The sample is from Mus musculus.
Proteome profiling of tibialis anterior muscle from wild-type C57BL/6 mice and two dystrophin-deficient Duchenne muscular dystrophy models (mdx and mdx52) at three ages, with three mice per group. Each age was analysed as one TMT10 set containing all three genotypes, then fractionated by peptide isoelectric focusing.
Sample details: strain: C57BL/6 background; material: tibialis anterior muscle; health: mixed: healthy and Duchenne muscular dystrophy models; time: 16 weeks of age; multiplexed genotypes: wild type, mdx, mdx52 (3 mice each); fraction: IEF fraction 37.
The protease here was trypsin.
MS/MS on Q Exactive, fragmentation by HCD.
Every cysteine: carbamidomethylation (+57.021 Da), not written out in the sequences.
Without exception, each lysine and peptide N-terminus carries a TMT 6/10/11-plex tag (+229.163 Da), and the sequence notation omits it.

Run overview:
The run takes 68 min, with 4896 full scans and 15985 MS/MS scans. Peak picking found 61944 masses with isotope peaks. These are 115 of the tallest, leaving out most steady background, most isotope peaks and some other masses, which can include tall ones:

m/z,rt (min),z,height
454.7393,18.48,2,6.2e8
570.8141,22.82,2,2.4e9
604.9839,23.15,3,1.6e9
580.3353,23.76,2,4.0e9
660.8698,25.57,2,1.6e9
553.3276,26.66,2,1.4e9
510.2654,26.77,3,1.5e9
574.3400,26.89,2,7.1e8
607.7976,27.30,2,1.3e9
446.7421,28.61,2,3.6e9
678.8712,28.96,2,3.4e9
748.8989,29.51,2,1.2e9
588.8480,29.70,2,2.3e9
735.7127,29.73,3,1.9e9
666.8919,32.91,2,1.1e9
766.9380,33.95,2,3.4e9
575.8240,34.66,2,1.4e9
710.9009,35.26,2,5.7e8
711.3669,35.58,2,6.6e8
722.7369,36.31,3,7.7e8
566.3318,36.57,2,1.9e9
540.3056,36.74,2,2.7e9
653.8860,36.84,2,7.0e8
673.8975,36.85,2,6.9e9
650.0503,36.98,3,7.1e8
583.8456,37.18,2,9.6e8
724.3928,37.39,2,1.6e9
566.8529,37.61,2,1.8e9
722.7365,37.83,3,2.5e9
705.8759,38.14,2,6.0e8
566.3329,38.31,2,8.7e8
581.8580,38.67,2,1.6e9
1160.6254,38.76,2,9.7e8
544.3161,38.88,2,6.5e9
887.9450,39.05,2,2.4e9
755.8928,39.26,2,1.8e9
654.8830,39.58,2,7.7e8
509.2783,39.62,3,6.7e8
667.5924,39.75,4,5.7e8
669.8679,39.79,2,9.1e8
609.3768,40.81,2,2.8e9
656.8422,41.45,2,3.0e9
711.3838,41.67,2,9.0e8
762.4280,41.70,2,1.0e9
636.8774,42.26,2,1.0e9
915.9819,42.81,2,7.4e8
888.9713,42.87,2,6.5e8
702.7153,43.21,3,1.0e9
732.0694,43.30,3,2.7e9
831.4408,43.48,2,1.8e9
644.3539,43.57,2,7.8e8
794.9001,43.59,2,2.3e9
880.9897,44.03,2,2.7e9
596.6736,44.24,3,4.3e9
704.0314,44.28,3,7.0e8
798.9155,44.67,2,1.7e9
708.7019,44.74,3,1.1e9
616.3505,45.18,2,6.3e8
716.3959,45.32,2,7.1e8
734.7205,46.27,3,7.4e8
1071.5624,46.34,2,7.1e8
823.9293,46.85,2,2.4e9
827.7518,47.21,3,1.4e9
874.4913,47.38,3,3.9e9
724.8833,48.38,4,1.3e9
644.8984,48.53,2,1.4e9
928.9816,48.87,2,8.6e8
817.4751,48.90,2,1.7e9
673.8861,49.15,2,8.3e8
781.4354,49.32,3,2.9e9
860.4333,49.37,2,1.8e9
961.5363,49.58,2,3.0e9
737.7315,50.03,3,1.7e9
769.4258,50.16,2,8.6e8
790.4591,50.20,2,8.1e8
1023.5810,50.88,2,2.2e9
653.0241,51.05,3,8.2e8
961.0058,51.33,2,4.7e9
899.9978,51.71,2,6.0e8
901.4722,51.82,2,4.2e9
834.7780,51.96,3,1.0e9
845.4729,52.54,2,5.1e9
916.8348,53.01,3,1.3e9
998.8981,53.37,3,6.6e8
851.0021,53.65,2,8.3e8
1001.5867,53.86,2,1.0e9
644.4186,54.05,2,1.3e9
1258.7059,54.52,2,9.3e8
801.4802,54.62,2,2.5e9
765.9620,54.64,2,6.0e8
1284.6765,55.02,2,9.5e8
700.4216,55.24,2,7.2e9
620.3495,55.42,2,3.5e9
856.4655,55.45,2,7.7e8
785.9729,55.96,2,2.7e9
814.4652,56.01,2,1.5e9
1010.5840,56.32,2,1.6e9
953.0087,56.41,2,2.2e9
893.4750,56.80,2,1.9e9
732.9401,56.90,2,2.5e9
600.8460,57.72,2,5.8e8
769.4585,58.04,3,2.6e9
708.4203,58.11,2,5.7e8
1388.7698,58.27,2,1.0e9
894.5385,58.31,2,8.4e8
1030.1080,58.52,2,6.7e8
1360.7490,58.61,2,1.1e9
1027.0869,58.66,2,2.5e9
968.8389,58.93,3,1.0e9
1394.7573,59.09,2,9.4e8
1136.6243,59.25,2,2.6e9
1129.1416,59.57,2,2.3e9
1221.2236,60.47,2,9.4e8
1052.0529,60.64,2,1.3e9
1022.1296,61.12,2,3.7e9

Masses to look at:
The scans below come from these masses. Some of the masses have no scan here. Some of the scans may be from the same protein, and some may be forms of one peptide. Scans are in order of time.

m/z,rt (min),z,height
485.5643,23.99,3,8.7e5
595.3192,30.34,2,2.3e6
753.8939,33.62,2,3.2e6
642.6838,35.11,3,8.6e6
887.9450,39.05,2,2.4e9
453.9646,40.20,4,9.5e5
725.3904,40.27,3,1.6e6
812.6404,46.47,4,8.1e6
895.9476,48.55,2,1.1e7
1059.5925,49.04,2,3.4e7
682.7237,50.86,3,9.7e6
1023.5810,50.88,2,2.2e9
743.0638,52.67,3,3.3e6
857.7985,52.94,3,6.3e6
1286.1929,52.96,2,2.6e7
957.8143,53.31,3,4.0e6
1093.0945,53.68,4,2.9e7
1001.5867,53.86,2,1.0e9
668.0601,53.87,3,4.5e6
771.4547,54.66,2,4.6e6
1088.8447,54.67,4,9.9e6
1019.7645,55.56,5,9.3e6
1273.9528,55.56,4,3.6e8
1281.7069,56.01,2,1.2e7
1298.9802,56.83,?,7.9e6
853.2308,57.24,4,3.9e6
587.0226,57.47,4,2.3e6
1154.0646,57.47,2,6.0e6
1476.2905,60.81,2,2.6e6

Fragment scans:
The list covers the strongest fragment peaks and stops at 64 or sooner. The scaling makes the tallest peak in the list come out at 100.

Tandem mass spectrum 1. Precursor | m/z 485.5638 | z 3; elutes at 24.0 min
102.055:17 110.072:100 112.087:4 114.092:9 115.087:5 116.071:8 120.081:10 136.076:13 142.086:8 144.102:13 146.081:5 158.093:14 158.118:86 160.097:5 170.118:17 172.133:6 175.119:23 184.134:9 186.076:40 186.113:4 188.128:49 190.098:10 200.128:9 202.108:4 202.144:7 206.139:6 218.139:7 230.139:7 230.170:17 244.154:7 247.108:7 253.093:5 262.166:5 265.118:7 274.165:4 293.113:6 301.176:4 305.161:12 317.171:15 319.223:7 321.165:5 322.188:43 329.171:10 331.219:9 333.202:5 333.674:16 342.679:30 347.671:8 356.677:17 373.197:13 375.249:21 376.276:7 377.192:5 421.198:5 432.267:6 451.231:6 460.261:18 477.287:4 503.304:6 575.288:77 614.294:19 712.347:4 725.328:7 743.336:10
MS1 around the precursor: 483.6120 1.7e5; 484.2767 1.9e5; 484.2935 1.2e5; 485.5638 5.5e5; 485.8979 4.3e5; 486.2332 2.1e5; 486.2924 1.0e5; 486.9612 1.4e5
Likeliest peptide: TEDHEYEFR
Assignment confidence: 99%
Assigned peaks: 102.055: immonium E, 110.072: immonium H, 112.087: immonium R-NH3, 120.081: immonium F, 136.076: immonium Y, 158.093: y1-NH3, 175.119: y1, 230.170: whole tag, 253.093: internal-DH, 265.118: internal-EY-CO, 293.113: internal-EY, 305.161: y2-NH3, 322.188: y2, 331.219: b1, 347.671: b4-H2O++, 356.677: b4++, 421.198: b5++, 432.267: a2, 451.231: y3, 460.261: b2, 575.288: b3, 614.294: y4, 712.347: b4, 725.328: y5-H2O, 743.336: y5

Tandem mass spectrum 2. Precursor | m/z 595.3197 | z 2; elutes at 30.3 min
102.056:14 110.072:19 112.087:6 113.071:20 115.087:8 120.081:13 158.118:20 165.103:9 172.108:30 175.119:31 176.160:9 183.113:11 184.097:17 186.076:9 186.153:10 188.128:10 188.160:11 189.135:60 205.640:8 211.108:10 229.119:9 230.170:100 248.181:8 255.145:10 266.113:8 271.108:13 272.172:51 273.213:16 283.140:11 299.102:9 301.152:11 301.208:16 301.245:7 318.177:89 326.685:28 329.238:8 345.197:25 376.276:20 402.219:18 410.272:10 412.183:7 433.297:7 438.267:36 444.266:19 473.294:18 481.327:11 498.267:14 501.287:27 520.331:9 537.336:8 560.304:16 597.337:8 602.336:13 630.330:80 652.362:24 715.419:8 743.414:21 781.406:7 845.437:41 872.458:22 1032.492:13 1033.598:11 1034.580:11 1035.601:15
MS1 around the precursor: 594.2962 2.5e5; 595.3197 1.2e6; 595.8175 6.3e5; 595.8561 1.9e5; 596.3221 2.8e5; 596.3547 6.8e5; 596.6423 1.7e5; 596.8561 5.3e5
Likeliest peptide: DGVEIEE[Methyl]R
Assignment confidence: 55%
Runners-up: DGVEIEER[Methyl] (confidence 35%)
These differ only in where the modification sits.
Assigned peaks (first sequence): 102.056: immonium E, 112.087: immonium R-NH3, 175.119: y1, 230.170: whole tag, 301.152: y2-NH3, 318.177: y2, 345.197: b1, 402.219: b2, 473.294: a3, 501.287: b3, 560.304: y4, 602.336: a4, 630.330: b4, 715.419: a5, 743.414: b5, 845.437: y7, 872.458: b6

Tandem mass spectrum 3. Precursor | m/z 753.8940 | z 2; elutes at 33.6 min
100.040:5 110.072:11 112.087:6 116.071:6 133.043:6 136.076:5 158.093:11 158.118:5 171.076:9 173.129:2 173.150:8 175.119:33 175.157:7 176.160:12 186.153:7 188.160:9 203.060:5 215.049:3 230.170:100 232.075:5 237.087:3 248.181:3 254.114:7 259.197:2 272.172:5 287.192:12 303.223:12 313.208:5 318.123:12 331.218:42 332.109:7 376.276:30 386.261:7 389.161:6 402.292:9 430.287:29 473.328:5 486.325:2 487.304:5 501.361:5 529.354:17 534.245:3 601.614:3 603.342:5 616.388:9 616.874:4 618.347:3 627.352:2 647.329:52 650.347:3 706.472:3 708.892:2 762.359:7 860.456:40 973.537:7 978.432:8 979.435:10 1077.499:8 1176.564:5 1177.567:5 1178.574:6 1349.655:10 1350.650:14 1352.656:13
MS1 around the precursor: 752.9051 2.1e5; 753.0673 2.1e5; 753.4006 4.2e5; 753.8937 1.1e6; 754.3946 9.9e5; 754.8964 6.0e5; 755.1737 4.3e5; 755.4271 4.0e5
Likeliest peptide: TVVSEDIQACR
Assignment confidence: 99%
Assigned peaks: 112.087: immonium R-NH3, 133.043: immonium C(cam), 158.093: y1-NH3, 175.119: y1, 230.170: whole tag, 232.075: internal-AC, 303.223: a1, 318.123: y2-NH3, 331.218: b1, 332.109: internal-SED, 389.161: y3-NH3, 402.292: a2, 430.287: b2, 501.361: a3, 529.354: b3, 534.245: y4, 616.388: b4, 647.329: y5, 762.359: y6, 860.456: b6, 973.537: b7, 978.432: y8, 1077.499: y9, 1176.564: y10, 1177.567: y10 iso1, 1178.574: y10 iso2

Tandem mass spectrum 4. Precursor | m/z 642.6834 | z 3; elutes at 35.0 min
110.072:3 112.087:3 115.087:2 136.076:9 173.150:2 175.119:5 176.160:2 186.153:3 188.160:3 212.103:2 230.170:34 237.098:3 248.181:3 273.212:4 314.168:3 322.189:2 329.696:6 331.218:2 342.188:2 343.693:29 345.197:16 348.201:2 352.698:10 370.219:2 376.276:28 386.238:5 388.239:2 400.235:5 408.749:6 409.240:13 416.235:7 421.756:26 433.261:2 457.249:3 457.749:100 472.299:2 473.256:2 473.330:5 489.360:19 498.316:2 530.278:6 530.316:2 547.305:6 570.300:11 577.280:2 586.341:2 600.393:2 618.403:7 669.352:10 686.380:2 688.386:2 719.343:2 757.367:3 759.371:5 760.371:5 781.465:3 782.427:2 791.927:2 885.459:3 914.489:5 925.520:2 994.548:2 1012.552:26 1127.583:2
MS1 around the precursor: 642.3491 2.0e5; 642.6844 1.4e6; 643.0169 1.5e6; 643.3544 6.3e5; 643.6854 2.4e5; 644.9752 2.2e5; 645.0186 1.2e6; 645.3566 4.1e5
Likeliest peptide: DANRLN[Deamidated]SGSYELK
Assignment confidence: 99%
Assigned peaks: 112.087: immonium R-NH3, 136.076: immonium Y, 230.170: whole tag, 342.188: internal-ANR, 343.693: b4++, 345.197: b1, 376.276: y1, 388.239: a2, 400.235: b5++, 416.235: b2, 457.749: b6++, 489.360: y2, 530.278: b3, 600.393: y3-H2O, 618.403: y3, 669.352: b4-NH3, 686.380: b4, 719.343: b11++, 781.465: y4, 914.489: b6, 925.520: y6, 994.548: y7-H2O, 1012.552: y7, 1127.583: y8

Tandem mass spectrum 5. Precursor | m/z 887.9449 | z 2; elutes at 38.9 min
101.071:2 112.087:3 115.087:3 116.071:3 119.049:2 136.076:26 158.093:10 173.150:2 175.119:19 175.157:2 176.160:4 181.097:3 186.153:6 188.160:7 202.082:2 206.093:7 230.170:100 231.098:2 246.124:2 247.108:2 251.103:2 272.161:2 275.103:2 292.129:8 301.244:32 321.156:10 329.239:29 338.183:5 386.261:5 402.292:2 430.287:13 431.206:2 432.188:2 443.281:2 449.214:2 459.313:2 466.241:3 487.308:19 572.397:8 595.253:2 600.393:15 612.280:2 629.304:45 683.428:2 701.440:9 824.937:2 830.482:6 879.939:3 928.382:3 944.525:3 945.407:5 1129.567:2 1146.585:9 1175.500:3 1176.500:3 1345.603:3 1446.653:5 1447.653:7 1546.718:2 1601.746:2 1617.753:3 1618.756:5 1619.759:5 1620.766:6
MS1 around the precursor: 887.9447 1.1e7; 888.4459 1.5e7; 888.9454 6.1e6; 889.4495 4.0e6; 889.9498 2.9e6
Likeliest peptide: VTGLTENSDYQYR
Assignment confidence: 99%
Assigned peaks: 101.071: immonium Q, 112.087: immonium R-NH3, 136.076: immonium Y, 158.093: y1-NH3, 175.119: y1, 202.082: internal-NS, 230.170: whole tag, 231.098: internal-TE, 272.161: internal-TGL, 292.129: internal-YQ, 301.244: a1, 321.156: y2-NH3, 329.239: b1, 338.183: y2, 402.292: a2, 430.287: b2, 449.214: y3-NH3, 459.313: a3, 466.241: y3, 487.308: b3, 572.397: a4, 600.393: b4, 612.280: y4-NH3, 629.304: y4, 683.428: b5-H2O, 701.440: b5, 830.482: b6, 928.382: y7-NH3, 944.525: b7, 945.407: y7, 1129.567: b9-NH3, 1146.585: b9, 1175.500: y9, 1176.500: y9 iso1, 1345.603: y11, 1446.653: y12, 1447.653: y12 iso1

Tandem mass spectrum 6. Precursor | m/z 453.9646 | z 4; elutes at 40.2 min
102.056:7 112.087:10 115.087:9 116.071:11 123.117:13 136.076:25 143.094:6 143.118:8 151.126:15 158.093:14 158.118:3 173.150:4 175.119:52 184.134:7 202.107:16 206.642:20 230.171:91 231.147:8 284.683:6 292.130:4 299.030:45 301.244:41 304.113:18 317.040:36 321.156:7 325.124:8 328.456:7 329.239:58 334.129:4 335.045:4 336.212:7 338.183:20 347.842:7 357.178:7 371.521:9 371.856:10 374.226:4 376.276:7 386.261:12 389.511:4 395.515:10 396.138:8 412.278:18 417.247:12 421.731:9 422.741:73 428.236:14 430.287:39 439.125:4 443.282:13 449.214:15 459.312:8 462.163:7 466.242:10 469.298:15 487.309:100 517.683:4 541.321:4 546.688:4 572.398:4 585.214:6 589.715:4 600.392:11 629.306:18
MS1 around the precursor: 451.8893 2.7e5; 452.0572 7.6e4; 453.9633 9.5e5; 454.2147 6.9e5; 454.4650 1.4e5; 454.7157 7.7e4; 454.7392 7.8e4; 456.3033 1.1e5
Relative to scan 5, this peptide measures about 37.95 Da heavier. Shared peaks include that scan's b1, b2, b3, b4, y1, y2, y3 and y4.
Likeliest peptide: VTGLTENSDYQYR, carrying a potassium ion in place of a proton (+37.956 Da) at an undetermined site
Assignment confidence: 90%
Assigned peaks: 102.056: immonium E, 112.087: immonium R-NH3, 136.076: immonium Y, 158.093: y1-NH3, 175.119: y1, 230.171: whole tag, 292.130: internal-YQ, 301.244: a1, 321.156: y2-NH3, 329.239: b1, 338.183: y2, 412.278: b2-H2O, 430.287: b2, 449.214: y3-NH3, 459.312: a3, 466.242: y3, 469.298: b3-H2O, 487.309: b3, 572.398: a4, 600.392: b4, 629.306: y4

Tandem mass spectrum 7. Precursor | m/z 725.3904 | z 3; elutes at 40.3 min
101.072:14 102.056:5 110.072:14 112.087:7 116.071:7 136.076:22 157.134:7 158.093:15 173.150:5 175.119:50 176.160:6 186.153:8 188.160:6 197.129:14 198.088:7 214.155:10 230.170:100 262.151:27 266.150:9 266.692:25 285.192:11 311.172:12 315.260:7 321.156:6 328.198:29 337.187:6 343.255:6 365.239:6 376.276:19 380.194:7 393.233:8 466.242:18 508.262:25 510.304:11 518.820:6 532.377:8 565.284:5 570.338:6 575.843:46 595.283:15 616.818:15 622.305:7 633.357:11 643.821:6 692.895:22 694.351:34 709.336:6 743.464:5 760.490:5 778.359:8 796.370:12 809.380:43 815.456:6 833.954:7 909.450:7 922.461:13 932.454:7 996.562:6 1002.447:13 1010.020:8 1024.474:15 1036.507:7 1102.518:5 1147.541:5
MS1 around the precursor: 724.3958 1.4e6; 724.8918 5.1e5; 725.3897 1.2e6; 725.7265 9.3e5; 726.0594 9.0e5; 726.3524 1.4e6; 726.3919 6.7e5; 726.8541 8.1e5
Likeliest peptide: YDGGSSIN[Deamidated]NYIVEKR
Assignment confidence: 95%
Runners-up: YDGGSSINN[Deamidated]YIVEKR (confidence 5%)
These differ only in where the modification sits.
Assigned peaks (first sequence): 102.056: immonium E, 112.087: immonium R-NH3, 136.076: immonium Y, 158.093: y1-NH3, 175.119: y1, 230.170: whole tag, 266.692: y2++, 365.239: a1, 393.233: b1, 508.262: b2, 510.304: y6-NH3++, 518.820: y6++, 532.377: y2, 565.284: b3, 575.843: y7++, 622.305: b4, 633.357: y8++, 709.336: b5, 743.464: y4-NH3, 760.490: y4, 778.359: b6-H2O, 796.370: b6, 833.954: y13++, 909.450: b7, 1024.474: b8

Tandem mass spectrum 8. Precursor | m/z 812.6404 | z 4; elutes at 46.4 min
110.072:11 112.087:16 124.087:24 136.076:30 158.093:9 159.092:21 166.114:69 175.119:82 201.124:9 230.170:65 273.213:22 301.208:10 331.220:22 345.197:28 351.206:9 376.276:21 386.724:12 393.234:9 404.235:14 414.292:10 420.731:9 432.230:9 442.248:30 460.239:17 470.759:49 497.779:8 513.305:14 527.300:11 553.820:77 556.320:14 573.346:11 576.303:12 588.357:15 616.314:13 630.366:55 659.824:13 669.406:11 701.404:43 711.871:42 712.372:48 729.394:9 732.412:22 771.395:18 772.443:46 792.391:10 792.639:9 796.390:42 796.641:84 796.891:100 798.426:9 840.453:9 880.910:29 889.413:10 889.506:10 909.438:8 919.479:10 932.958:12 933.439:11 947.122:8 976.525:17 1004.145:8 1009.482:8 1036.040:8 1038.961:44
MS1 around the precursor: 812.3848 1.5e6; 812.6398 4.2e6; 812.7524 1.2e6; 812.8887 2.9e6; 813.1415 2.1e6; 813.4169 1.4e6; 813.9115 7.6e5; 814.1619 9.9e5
Likeliest peptide: DSM[Oxidation]TLCWSRPETDGGSDISGYIIERR isolated at M+1
Assignment confidence: 80%
Runners-up: DSMTLCW[Oxidation]SRPETDGGSDISGYIIERR isolated at M+1 (confidence 10%)
These differ only in where the modification sits.
Assigned peaks (first sequence): 112.087: immonium R-NH3, 136.076: immonium Y, 158.093: y1-NH3, 159.092: immonium W, 166.114: y2++, 175.119: y1, 230.170: whole tag, 331.220: y2, 345.197: b1, 404.235: a2, 432.230: b2, 442.248: y3-H2O, 553.820: y9++, 556.320: y4-NH3, 573.346: y4, 616.314: b4-CH4SO, 669.406: y5-NH3, 711.871: y13++, 712.372: y13++ iso1, 729.394: b5-CH4SO, 796.390: prec-CH4SO++++, 796.641: prec-CH4SO++++ iso1, 796.891: prec-CH4SO++++ iso2, 932.958: y17++, 976.525: y8-NH3

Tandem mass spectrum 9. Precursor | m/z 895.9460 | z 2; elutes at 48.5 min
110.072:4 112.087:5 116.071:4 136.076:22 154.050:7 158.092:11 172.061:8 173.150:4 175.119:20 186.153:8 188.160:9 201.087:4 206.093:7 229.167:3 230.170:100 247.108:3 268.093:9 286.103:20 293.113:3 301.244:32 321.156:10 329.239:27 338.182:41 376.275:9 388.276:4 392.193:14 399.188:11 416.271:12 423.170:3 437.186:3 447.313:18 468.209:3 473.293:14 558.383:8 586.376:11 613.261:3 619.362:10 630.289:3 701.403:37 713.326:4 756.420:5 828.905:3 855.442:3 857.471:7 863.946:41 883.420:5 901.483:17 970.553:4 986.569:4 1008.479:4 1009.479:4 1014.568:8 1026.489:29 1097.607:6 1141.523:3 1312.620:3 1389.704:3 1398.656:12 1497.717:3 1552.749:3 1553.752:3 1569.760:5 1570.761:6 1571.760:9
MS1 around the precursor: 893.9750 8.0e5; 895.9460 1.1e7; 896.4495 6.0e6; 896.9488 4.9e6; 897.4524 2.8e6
Likeliest peptide: VSGLDE[Methyl]GLM[Oxidation]YEYR
Assignment confidence: 90%
Assigned peaks: 112.087: immonium R-NH3, 136.076: immonium Y, 158.092: y1-NH3, 175.119: y1, 230.170: whole tag, 301.244: a1, 321.156: y2-NH3, 329.239: b1, 338.182: y2, 388.276: a2, 416.271: b2, 473.293: b3, 558.383: a4, 586.376: b4, 613.261: y4-NH3, 630.289: y4, 701.403: b5, 713.326: y5-CH4SO, 863.946: prec-CH4SO++, 901.483: b7, 986.569: a8, 1014.568: b8, 1026.489: y8-CH4SO, 1097.607: b9-CH4SO, 1141.523: y9-CH4SO, 1389.704: b11-CH4SO, 1398.656: y12-CH4SO

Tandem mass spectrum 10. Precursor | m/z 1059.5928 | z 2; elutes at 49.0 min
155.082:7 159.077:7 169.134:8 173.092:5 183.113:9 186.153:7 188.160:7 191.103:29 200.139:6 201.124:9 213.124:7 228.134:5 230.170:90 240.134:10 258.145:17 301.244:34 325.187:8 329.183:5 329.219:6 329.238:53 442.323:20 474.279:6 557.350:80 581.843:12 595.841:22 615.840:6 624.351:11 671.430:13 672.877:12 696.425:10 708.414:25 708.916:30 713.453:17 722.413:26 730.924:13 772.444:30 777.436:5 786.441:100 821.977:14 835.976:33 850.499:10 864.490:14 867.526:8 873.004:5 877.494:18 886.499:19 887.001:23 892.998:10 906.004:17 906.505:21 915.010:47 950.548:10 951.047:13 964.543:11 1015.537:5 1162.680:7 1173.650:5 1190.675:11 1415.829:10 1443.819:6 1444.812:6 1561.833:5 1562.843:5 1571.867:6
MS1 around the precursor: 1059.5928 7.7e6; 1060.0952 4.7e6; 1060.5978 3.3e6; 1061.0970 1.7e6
Likeliest peptide: VLDRPGPPEGPVQVTGVTA
Assignment confidence: 99%
Assigned peaks: 155.082: internal-PG, 159.077: internal-TG, 173.092: y2-H2O, 183.113: internal-VT-H2O, 191.103: y2, 200.139: internal-VQ-CO, 201.124: internal-VT, 228.134: internal-VQ, 230.170: whole tag, 240.134: internal-VTG-H2O, 258.145: internal-VTG, 301.244: a1, 325.187: internal-PVQ, 329.183: y4-H2O, 329.238: b1, 442.323: b2, 557.350: b3, 595.841: b9++, 615.840: b10-NH3++, 624.351: b10++, 672.877: b11++, 696.425: b4-NH3, 713.453: b4, 722.413: b12++, 777.436: b13-H2O++, 786.441: b13++, 835.976: b14++, 850.499: b6-NH3, 867.526: b6, 877.494: b15-H2O++, 886.499: b15++, 887.001: b15++ iso1, 906.004: b16-H2O++, 906.505: b16-NH3++, 915.010: b16++, 964.543: b17++, 1162.680: a9, 1173.650: b9-NH3, 1190.675: b9, 1415.829: a12, 1443.819: b12, 1444.812: b12 iso1, 1561.833: y16, 1562.843: y16 iso1, 1571.867: b13

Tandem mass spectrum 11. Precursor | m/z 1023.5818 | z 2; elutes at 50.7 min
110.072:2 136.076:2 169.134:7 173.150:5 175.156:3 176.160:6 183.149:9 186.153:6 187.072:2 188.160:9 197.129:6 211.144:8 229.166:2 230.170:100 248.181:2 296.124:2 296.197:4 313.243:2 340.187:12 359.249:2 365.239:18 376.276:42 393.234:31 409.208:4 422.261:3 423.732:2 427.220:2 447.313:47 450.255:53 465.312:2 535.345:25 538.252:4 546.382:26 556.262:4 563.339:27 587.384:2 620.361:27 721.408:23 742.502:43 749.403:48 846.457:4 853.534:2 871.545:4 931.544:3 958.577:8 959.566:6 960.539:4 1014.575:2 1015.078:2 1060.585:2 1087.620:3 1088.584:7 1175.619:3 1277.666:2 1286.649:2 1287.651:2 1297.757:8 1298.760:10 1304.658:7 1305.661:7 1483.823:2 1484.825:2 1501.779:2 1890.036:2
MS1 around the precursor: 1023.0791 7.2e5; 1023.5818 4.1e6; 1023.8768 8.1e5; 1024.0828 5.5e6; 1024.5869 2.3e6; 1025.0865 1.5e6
Likeliest peptide: YGIGEPLESEPVVAK
Assignment confidence: 99%
Assigned peaks: 136.076: immonium Y, 169.134: internal-PV-CO, 183.149: internal-PL-CO, 187.072: internal-GE, 197.129: internal-PV, 211.144: internal-PL, 230.170: whole tag, 296.197: internal-PVV, 340.187: internal-EPL, 359.249: y1-NH3, 365.239: a1, 376.276: y1, 393.234: b1, 422.261: a2, 427.220: internal-PLES, 447.313: y2, 450.255: b2, 535.345: a3, 546.382: y3, 556.262: internal-PLESE, 563.339: b3, 620.361: b4, 721.408: a5, 742.502: y5, 749.403: b5, 846.457: b6, 853.534: y6-H2O, 871.545: y6, 958.577: y7, 1014.575: prec-H2O++, 1015.078: prec-H2O++ iso1, 1060.585: a8, 1087.620: y8, 1088.584: b8, 1175.619: b9, 1286.649: b10-H2O, 1287.651: b10-H2O iso1, 1297.757: y10, 1298.760: y10 iso1, 1304.658: b10, 1305.661: b10 iso1, 1483.823: y12, 1484.825: y12 iso1

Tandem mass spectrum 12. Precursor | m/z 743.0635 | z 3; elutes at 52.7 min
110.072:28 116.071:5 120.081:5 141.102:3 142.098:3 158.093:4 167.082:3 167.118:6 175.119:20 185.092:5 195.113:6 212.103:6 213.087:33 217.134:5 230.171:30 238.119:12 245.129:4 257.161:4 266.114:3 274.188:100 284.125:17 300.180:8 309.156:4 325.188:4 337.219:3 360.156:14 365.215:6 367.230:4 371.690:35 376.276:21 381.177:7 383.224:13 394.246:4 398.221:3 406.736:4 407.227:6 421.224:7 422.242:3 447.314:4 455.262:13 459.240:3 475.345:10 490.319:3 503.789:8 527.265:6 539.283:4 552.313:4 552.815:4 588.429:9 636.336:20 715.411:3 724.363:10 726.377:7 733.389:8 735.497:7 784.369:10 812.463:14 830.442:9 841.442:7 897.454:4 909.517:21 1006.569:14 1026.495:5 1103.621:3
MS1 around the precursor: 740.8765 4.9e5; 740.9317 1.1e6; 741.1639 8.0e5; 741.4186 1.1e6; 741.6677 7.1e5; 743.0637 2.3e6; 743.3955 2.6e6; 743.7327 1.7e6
Likeliest peptide: H[Oxidation]PFDVPDAPPPPNIVDVR
Assignment confidence: 40%
Runners-up: HP[Oxidation]FDVPDAPPPPNIVDVR (confidence 30%)
These differ only in where the modification sits.
Assigned peaks (first sequence): 110.072: immonium H, 120.081: immonium F, 158.093: y1-NH3, 175.119: y1, 185.092: internal-PD-CO, 195.113: y3++, 212.103: internal-PN, 213.087: internal-PD, 217.134: internal-PF-CO, 230.171: whole tag, 245.129: internal-PF, 257.161: y2-NH3, 274.188: y2, 284.125: internal-PDA, 309.156: internal-PPN, 325.188: internal-PNI, 360.156: internal-PFD, 371.690: b4++, 381.177: internal-PDAP, 383.224: b1, 398.221: y7-NH3++, 406.736: y7++, 421.224: b5++, 422.242: internal-PPNI, 455.262: y8++, 503.789: y9++, 527.265: b7++, 539.283: internal-PNIVD, 552.313: y10++, 552.815: y10++ iso1, 636.336: y12-H2O++, 715.411: y6, 724.363: b4-H2O, 812.463: y7, 841.442: b5, 909.517: y8, 1006.569: y9, 1103.621: y10

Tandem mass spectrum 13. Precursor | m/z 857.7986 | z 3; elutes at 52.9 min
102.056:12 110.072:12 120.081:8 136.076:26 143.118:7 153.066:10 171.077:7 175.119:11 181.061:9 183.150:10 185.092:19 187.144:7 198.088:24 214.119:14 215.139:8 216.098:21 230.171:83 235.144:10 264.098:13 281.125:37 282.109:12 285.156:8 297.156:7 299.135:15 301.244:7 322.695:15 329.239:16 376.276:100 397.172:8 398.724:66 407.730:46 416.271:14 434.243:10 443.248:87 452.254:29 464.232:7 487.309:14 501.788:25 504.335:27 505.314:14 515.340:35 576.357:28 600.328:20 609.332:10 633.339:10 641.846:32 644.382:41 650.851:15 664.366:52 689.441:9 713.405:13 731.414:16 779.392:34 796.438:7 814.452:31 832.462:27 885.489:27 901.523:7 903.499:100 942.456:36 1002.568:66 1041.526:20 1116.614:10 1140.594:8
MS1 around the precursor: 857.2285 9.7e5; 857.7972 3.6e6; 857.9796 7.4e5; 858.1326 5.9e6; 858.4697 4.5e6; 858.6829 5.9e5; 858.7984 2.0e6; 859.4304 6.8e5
Likeliest peptide: VSVESTAVNTTLVVYDCQK
Assignment confidence: 99%
Assigned peaks: 102.056: immonium E, 136.076: immonium Y, 187.144: internal-TL-CO, 198.088: internal-NT-H2O, 214.119: internal-VN, 215.139: internal-TL, 216.098: internal-NT, 230.171: whole tag, 285.156: internal-AVN, 301.244: a1, 329.239: b1, 376.276: y1, 416.271: b2, 487.309: y2-NH3, 504.335: y2, 515.340: b3, 644.382: b4, 664.366: y3, 713.405: b5-H2O, 731.414: b5, 779.392: y4, 814.452: b6-H2O, 832.462: b6, 885.489: b7-H2O, 903.499: b7, 942.456: y5, 1002.568: b8, 1041.526: y6, 1116.614: b9, 1140.594: y7

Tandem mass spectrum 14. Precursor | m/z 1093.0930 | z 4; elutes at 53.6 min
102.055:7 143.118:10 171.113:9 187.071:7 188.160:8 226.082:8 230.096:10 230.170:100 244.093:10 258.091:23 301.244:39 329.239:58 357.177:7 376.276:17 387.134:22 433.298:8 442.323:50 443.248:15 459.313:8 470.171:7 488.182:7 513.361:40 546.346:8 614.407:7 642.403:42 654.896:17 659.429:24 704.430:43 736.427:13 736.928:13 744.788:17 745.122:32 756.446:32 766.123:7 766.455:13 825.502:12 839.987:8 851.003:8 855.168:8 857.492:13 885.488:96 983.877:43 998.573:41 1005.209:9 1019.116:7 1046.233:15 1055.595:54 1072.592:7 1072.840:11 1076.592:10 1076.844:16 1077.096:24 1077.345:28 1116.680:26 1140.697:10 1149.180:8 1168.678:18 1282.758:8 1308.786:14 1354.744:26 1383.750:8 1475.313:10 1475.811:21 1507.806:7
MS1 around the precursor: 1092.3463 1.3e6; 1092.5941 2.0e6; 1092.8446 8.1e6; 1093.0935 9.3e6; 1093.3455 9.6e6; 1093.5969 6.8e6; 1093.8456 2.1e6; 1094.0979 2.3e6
Likeliest peptide: VLAENEIGIGEPCETTEPVKAAEVPAPIRDLSM[Oxidation]K isolated at M+2
Assignment confidence: 75%
Runners-up: VLAENEIGIGEPCETTEPVKAAEVP[Oxidation]APIRDLSMK isolated at M+2 (confidence 5%); VLAENEIGIGEPCETTEPVKAAEVPAP[Oxidation]IRDLSMK isolated at M+2 (confidence 5%)
These differ only in where the modification sits.
Assigned peaks (first sequence): 102.055: immonium E, 143.118: internal-IG-CO, 171.113: internal-IG, 187.071: internal-GE, 226.082: internal-EN-H2O, 230.096: internal-PC-CO, 230.170: whole tag, 244.093: internal-EN, 258.091: internal-PC, 301.244: a1, 329.239: b1, 357.177: internal-NEI, 376.276: y1, 387.134: internal-EPC, 442.323: b2, 459.313: y2-CH4SO, 488.182: internal-PCET, 513.361: b3, 546.346: y3-CH4SO, 614.407: a4, 642.403: b4, 659.429: y4-CH4SO, 704.430: y11-CH4SO++, 736.427: y11++, 736.928: y11++ iso1, 756.446: b5, 766.123: y17+++, 766.455: y17+++ iso1, 825.502: internal-PVKAAE, 857.492: a6, 885.488: b6, 998.573: b7, 1005.209: y23+++, 1055.595: b8, 1076.592: prec-CH4SO++++, 1076.844: prec-CH4SO++++ iso1, 1077.096: prec-CH4SO++++ iso2, 1077.345: prec-CH4SO++++ iso3, 1140.697: y8-CH4SO, 1168.678: b9, 1308.786: y10-CH4SO, 1354.744: b11

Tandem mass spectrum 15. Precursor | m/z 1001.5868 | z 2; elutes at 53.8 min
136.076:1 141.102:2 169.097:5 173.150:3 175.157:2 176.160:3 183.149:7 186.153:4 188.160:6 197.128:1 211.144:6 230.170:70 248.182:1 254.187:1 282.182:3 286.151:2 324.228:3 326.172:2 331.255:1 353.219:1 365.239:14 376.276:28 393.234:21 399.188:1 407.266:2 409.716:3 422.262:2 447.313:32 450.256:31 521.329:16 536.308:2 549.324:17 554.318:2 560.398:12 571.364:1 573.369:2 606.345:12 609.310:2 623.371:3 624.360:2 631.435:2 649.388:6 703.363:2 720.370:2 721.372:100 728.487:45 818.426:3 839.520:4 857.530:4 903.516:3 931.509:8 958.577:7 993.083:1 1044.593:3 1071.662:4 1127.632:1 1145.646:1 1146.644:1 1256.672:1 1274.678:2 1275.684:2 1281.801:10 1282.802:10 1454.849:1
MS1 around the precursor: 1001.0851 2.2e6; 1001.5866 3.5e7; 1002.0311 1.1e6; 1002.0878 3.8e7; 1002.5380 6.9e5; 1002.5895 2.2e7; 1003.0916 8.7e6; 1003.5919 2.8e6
Likeliest peptide: YGVGDPILTEPAIAK
Assignment confidence: 99%
Assigned peaks: 136.076: immonium Y, 141.102: internal-PA-CO, 169.097: internal-PA, 183.149: internal-PI-CO, 211.144: internal-PI, 230.170: whole tag, 282.182: internal-PAI, 324.228: internal-PIL, 326.172: internal-DPI, 353.219: internal-PAIA, 365.239: a1, 376.276: y1, 393.234: b1, 399.188: internal-TEPA, 422.262: a2, 447.313: y2, 450.256: b2, 521.329: a3, 549.324: b3, 554.318: internal-PILTE, 560.398: y3, 606.345: b4, 631.435: y4, 703.363: b5-H2O, 721.372: b5, 728.487: y5, 818.426: b6, 839.520: y6-H2O, 857.530: y6, 903.516: a7, 931.509: b7, 958.577: y7, 1044.593: b8, 1071.662: y8, 1127.632: b9-H2O, 1145.646: b9, 1146.644: b9 iso1, 1256.672: b10-H2O, 1274.678: b10, 1275.684: b10 iso1, 1281.801: y10, 1282.802: y10 iso1

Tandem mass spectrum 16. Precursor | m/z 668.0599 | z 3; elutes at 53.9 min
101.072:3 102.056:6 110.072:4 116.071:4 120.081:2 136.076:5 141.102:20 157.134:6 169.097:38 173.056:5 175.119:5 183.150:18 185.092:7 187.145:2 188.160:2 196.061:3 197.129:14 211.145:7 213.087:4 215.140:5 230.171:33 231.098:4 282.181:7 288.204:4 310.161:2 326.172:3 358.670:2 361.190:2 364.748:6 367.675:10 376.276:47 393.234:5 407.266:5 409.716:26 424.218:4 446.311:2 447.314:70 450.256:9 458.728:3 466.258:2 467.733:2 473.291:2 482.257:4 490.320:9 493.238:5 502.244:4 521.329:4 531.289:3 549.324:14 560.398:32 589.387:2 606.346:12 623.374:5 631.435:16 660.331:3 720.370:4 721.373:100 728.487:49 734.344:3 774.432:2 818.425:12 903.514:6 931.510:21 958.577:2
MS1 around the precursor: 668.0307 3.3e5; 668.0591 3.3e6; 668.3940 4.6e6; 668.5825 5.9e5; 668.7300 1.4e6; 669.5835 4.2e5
The same neutral mass as scan 15, in a different charge state and at about the same time. Recurring here: that scan's b6, b7, y1, y2, y3, y4, y5 and y7.
Likeliest peptide: YGVGDPILTEPAIAK
Assignment confidence: 99%
Assigned peaks: 102.056: immonium E, 136.076: immonium Y, 141.102: internal-PA-CO, 169.097: internal-PA, 173.056: internal-GD, 183.150: internal-PI-CO, 185.092: internal-DP-CO, 187.145: internal-LT-CO, 197.129: internal-LT-H2O, 211.145: internal-PI, 213.087: internal-DP, 215.140: internal-LT, 230.171: whole tag, 231.098: internal-TE, 282.181: internal-PAI, 326.172: internal-DPI, 364.748: y5++, 376.276: y1, 393.234: b1, 447.314: y2, 450.256: b2, 521.329: a3, 549.324: b3, 560.398: y3, 606.346: b4, 631.435: y4, 721.373: b5, 728.487: y5, 818.425: b6, 903.514: a7, 931.510: b7, 958.577: y7

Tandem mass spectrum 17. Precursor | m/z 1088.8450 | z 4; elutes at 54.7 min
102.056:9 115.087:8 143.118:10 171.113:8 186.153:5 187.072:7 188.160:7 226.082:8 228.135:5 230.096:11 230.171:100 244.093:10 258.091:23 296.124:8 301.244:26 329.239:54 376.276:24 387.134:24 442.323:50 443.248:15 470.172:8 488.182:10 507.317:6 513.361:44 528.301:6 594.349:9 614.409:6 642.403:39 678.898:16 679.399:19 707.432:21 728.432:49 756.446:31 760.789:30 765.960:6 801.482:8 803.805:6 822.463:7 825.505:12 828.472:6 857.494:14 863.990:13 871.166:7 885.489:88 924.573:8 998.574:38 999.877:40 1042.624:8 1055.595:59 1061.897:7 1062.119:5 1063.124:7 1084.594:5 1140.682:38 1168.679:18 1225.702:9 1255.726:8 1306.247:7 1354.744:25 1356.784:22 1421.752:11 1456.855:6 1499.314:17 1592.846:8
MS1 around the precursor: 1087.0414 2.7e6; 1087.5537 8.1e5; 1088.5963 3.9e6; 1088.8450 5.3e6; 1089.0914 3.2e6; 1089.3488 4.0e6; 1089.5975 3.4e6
Likeliest peptide: VLAENEIGIGEPCETTEPVKAAEVPAPIRDLSMK isolated at M+1
Assignment confidence: 99%
Assigned peaks: 102.056: immonium E, 143.118: internal-IG-CO, 171.113: internal-IG, 187.072: internal-GE, 226.082: internal-EN-H2O, 228.135: internal-GIG, 230.096: internal-PC-CO, 230.171: whole tag, 244.093: internal-EN, 258.091: internal-PC, 301.244: a1, 329.239: b1, 376.276: y1, 387.134: internal-EPC, 442.323: b2, 488.182: internal-PCET, 507.317: y2, 513.361: b3, 594.349: y3, 614.409: a4, 642.403: b4, 678.898: y10++, 679.399: y10++ iso1, 707.432: y4, 728.432: y11++, 756.446: b5, 760.789: y17+++, 803.805: y18+++, 822.463: y5, 825.505: internal-PVKAAE, 828.472: y13++, 857.494: a6, 863.990: y14++, 871.166: y20+++, 885.489: b6, 998.574: b7, 999.877: y23+++, 1042.624: y15++, 1055.595: b8, 1061.897: y25+++, 1140.682: y17++, 1168.679: b9, 1225.702: b10, 1255.726: y19++, 1306.247: y20++, 1354.744: b11, 1356.784: y10, 1499.314: y23++

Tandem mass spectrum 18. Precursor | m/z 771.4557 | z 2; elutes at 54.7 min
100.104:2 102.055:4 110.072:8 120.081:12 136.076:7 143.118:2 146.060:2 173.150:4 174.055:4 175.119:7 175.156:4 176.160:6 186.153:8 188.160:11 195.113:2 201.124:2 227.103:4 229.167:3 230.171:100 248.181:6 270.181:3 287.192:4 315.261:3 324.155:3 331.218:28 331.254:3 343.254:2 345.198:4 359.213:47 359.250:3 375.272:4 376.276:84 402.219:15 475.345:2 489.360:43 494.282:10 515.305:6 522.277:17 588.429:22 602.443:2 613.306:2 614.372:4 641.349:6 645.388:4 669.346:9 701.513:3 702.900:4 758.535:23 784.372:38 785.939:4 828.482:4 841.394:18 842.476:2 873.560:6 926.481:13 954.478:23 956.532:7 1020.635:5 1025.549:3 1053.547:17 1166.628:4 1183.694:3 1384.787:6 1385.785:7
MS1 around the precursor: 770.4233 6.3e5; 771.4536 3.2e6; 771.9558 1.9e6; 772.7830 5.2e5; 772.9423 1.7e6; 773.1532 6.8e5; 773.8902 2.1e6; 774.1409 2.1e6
Likeliest peptide: EYFDGLVIK
Assignment confidence: 99%
Assigned peaks: 102.055: immonium E, 120.081: immonium F, 136.076: immonium Y, 230.171: whole tag, 270.181: internal-GLV, 331.218: a1, 359.213: b1, 359.250: y1-NH3, 376.276: y1, 489.360: y2, 494.282: a2, 522.277: b2, 588.429: y3, 641.349: a3, 669.346: b3, 701.513: y4, 758.535: y5, 784.372: b4, 841.394: b5, 873.560: y6, 926.481: a6, 954.478: b6, 1020.635: y7, 1025.549: a7, 1053.547: b7, 1166.628: b8, 1183.694: y8

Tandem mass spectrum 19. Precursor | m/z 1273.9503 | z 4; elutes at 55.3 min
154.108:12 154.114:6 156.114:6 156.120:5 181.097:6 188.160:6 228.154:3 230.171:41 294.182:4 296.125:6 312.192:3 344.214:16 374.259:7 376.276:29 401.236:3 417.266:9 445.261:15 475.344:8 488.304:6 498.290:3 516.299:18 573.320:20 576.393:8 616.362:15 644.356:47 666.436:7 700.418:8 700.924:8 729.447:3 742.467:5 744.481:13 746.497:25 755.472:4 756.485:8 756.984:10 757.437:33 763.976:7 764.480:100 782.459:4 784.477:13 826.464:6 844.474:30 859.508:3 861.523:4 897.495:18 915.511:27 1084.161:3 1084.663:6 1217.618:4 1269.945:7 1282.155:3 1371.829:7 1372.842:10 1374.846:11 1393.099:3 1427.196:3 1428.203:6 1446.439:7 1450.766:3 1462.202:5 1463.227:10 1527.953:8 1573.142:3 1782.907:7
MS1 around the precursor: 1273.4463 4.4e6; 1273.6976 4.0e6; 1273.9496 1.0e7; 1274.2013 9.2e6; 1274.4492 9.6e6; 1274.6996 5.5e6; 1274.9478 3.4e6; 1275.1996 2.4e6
Likeliest peptide: NTAGAISAPSESTGTIICKDEYEAPTIVLDPTIKDGLTVK
Assignment confidence: 90%
Assigned peaks: 230.171: whole tag, 294.182: internal-PTI-H2O, 312.192: internal-PTI, 344.214: b1, 376.276: y1, 417.266: a2, 445.261: b2, 475.344: y2, 488.304: a3, 498.290: b3-H2O, 516.299: b3, 573.320: b4, 576.393: y3, 616.362: a5, 644.356: b5, 666.436: y8++, 729.447: a6, 746.497: y5, 756.485: y10-H2O++, 756.984: y10-H2O++ iso1, 757.437: b6, 784.477: internal-PTIKD, 826.464: b7-H2O, 844.474: b7, 861.523: y6, 897.495: b8-H2O, 915.511: b8, 1084.663: y16++, 1463.227: b24++

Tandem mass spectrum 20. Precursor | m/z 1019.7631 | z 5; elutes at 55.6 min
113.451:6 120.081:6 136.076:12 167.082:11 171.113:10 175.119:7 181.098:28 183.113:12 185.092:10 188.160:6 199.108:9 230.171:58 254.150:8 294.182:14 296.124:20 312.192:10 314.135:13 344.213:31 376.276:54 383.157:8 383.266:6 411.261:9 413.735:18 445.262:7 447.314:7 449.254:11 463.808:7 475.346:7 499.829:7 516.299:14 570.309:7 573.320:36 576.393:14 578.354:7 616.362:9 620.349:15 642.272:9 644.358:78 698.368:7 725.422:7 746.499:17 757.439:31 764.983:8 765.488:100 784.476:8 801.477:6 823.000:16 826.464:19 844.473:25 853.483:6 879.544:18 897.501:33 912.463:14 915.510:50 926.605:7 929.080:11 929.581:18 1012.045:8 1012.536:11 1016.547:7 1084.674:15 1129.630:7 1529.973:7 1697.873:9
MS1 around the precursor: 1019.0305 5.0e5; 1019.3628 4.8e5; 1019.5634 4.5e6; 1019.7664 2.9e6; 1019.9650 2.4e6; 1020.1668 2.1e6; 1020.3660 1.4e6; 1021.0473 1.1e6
Likeliest peptide: NTAGAISAPSESTGTIICKDEYEAPTIVLDPTIKDGLTVK isolated at M+2
Assignment confidence: 90%
Assigned peaks: 136.076: immonium Y, 167.082: internal-PS-H2O, 171.113: internal-GL, 181.098: internal-PT-H2O, 185.092: internal-PS, 199.108: internal-PT, 230.171: whole tag, 294.182: internal-PTI-H2O, 296.124: internal-PSE-H2O, 312.192: internal-PTI, 314.135: internal-PSE, 344.213: b1, 376.276: y1, 411.261: internal-PTIV, 445.262: b2, 475.346: y2, 516.299: b3, 573.320: b4, 576.393: y3, 616.362: a5, 644.358: b5, 746.499: y5, 757.439: b6, 765.488: y10++, 784.476: internal-PTIKD, 823.000: y11++, 826.464: b7-H2O, 844.473: b7, 879.544: y12++, 897.501: b8-H2O, 915.510: b8, 929.080: y13++, 929.581: y13++ iso1, 1084.674: y16++, 1529.973: y10

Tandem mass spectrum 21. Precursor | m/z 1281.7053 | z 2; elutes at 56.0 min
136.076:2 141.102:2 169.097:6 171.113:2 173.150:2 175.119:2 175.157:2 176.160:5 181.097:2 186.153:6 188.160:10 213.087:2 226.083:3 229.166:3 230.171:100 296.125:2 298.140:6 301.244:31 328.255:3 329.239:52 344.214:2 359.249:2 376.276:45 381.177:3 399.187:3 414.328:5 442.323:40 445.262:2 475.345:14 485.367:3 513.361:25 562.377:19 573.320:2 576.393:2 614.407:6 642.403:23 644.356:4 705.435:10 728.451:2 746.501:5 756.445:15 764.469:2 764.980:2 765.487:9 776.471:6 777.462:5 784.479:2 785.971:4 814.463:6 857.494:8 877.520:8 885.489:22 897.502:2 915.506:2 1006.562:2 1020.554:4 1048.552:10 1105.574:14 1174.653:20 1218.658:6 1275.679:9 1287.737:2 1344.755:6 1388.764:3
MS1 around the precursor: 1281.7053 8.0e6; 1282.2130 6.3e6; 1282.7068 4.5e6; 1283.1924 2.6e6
Likeliest peptide: VLAENEYGIGLPAETAE[Methyl]SVK
Assignment confidence: 90%
Assigned peaks: 136.076: immonium Y, 141.102: internal-PA-CO, 169.097: internal-PA, 171.113: internal-GI, 230.171: whole tag, 298.140: internal-PAE, 301.244: a1, 329.239: b1, 359.249: y1-NH3, 376.276: y1, 399.187: internal-PAET, 414.328: a2, 442.323: b2, 475.345: y2, 485.367: a3, 513.361: b3, 562.377: y3, 614.407: a4, 642.403: b4, 705.435: y4, 728.451: a5, 756.445: b5, 776.471: y5, 857.494: a6, 877.520: y6, 885.489: b6, 1006.562: y7, 1020.554: a7, 1048.552: b7, 1105.574: b8, 1174.653: y9, 1218.658: b9, 1275.679: b10, 1287.737: y10, 1344.755: y11, 1388.764: b11

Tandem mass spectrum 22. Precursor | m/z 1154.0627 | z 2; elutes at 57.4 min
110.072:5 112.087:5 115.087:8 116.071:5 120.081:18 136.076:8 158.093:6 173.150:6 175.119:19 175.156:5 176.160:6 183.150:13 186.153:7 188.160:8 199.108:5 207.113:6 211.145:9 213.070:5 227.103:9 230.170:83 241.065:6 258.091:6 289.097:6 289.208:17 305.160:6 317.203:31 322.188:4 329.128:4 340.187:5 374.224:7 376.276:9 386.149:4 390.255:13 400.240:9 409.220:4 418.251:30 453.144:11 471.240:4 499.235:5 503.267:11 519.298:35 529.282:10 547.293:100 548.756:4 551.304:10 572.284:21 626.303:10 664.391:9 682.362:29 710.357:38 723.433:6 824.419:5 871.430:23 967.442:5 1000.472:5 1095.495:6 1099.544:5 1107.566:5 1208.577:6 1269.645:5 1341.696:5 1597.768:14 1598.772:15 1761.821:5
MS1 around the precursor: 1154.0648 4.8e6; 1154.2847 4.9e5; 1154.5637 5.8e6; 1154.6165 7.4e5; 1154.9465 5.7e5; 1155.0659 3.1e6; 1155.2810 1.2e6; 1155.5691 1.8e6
Likeliest peptide: STEYPCAGLVEGLEYSFR
Assignment confidence: 99%
Assigned peaks: 112.087: immonium R-NH3, 120.081: immonium F, 136.076: immonium Y, 158.093: y1-NH3, 175.119: y1, 230.170: whole tag, 258.091: internal-PC, 289.097: internal-CAG, 289.208: a1, 305.160: y2-NH3, 317.203: b1, 322.188: y2, 329.128: internal-PCA, 386.149: internal-PCAG, 390.255: a2, 400.240: b2-H2O, 409.220: y3, 418.251: b2, 499.235: internal-PCAGL, 519.298: a3, 529.282: b3-H2O, 547.293: b3, 572.284: y4, 682.362: a4, 710.357: b4, 871.430: y7, 967.442: b6, 1000.472: y8, 1095.495: b8, 1099.544: y9, 1208.577: b9, 1269.645: y11, 1597.768: y14, 1598.772: y14 iso1

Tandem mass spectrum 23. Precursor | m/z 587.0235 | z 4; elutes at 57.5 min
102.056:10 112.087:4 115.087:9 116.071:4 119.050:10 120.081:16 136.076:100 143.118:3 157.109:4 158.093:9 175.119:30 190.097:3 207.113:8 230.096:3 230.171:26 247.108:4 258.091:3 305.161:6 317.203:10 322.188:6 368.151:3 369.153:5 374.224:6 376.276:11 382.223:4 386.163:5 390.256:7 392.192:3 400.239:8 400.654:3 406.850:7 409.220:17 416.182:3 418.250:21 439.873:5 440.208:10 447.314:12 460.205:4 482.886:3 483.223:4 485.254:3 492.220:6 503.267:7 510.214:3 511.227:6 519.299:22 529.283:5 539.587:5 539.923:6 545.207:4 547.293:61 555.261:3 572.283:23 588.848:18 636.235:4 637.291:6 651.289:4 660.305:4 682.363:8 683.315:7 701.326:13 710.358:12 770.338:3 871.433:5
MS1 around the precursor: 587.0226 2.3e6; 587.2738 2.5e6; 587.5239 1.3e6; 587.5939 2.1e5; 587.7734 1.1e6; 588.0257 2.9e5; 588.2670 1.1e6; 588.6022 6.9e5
Compared with scan 22, the neutral mass is about 37.95 Da heavier. The peaks in common include that scan's b2, b3, b4, y1, y2, y3, y4 and y7.
Likeliest peptide: STEYPCAGLVEGLEYSFR, carrying a potassium ion in place of a proton (+37.956 Da) at an undetermined site
Assignment confidence: 90%
Assigned peaks: 102.056: immonium E, 112.087: immonium R-NH3, 120.081: immonium F, 136.076: immonium Y, 157.109: y1-H2O, 158.093: y1-NH3, 175.119: y1, 230.096: internal-PC-CO, 230.171: whole tag, 258.091: internal-PC, 305.161: y2-NH3, 317.203: b1, 322.188: y2, 390.256: a2, 392.192: y3-NH3, 400.239: b2-H2O, 409.220: y3, 418.250: b2, 519.299: a3, 529.283: b3-H2O, 547.293: b3, 555.261: y4-NH3, 572.283: y4, 682.363: a4, 683.315: y5-H2O, 701.326: y5, 710.358: b4, 871.433: y7

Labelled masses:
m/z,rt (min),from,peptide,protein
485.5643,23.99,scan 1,TEDHEYEFR,Ttn
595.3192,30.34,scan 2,DGVEIEE[Methyl]R (site uncertain),Ttn
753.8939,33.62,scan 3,TVVSEDIQACR,Ttn
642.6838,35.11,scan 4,DANRLN[Deamidated]SGSYELK,Ttn
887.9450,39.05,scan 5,VTGLTENSDYQYR,Ttn
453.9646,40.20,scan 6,VTGLTENSDYQYR + a potassium ion in place of a proton (+37.956 Da) (site open),Ttn
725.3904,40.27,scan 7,YDGGSSIN[Deamidated]NYIVEKR (site uncertain),Ttn
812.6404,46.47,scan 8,DSM[Oxidation]TLCWSRPETDGGSDISGYIIERR isolated at M+1 (site uncertain),Ttn
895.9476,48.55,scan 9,VSGLDE[Methyl]GLM[Oxidation]YEYR,Ttn
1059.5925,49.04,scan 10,VLDRPGPPEGPVQVTGVTA,Ttn
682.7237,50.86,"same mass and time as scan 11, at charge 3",YGIGEPLESEPVVAK,Ttn
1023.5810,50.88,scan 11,YGIGEPLESEPVVAK,Ttn
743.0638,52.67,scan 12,H[Oxidation]PFDVPDAPPPPNIVDVR (only a guess),"Ttn, if the peptide is right"
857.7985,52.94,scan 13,VSVESTAVNTTLVVYDCQK,Ttn
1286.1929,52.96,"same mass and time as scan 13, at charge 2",VSVESTAVNTTLVVYDCQK,Ttn
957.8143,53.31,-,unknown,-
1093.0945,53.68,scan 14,VLAENEIGIGEPCETTEPVKAAEVPAPIRDLSM[Oxidation]K isolated at M+2 (site uncertain),Ttn
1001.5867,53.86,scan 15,YGVGDPILTEPAIAK,Ttn
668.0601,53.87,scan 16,YGVGDPILTEPAIAK,Ttn
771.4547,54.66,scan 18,EYFDGLVIK,Ttn
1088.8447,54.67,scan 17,VLAENEIGIGEPCETTEPVKAAEVPAPIRDLSMK isolated at M+1,Ttn
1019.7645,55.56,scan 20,NTAGAISAPSESTGTIICKDEYEAPTIVLDPTIKDGLTVK isolated at M+2,Ttn
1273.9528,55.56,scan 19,NTAGAISAPSESTGTIICKDEYEAPTIVLDPTIKDGLTVK,Ttn
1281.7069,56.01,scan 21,VLAENEYGIGLPAETAE[Methyl]SVK,Ttn
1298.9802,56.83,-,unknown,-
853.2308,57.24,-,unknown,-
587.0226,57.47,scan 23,"STEYPCAGLVEGLEYSFR and a potassium ion in place of a proton (+37.956 Da), position not fixed by the fragments",Ttn
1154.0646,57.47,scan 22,STEYPCAGLVEGLEYSFR,Ttn
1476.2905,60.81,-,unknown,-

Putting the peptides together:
- Scans 1, 2, 3, 4, 5, 6, 7, 8, 9, 10, 11, 13, 14, 15, 16, 17, 18, 19, 20, 21, 22 and 23: 17 peptides of Titin (Ttn, A2ASS6). These scans cover residues 20937-20954, 21257-21271, 21818-21836, 22141-22180, 22309-22319, 23814-23833, 24056-24070, 25504-25522, 25673-25681, 27437-27449, 27615-27622, 27786-27811, 28723-28735, 28835-28849, 28916-28928, 29228-29261 and 29752-29760 of its 35213 residues. Scan 12 may belong here too.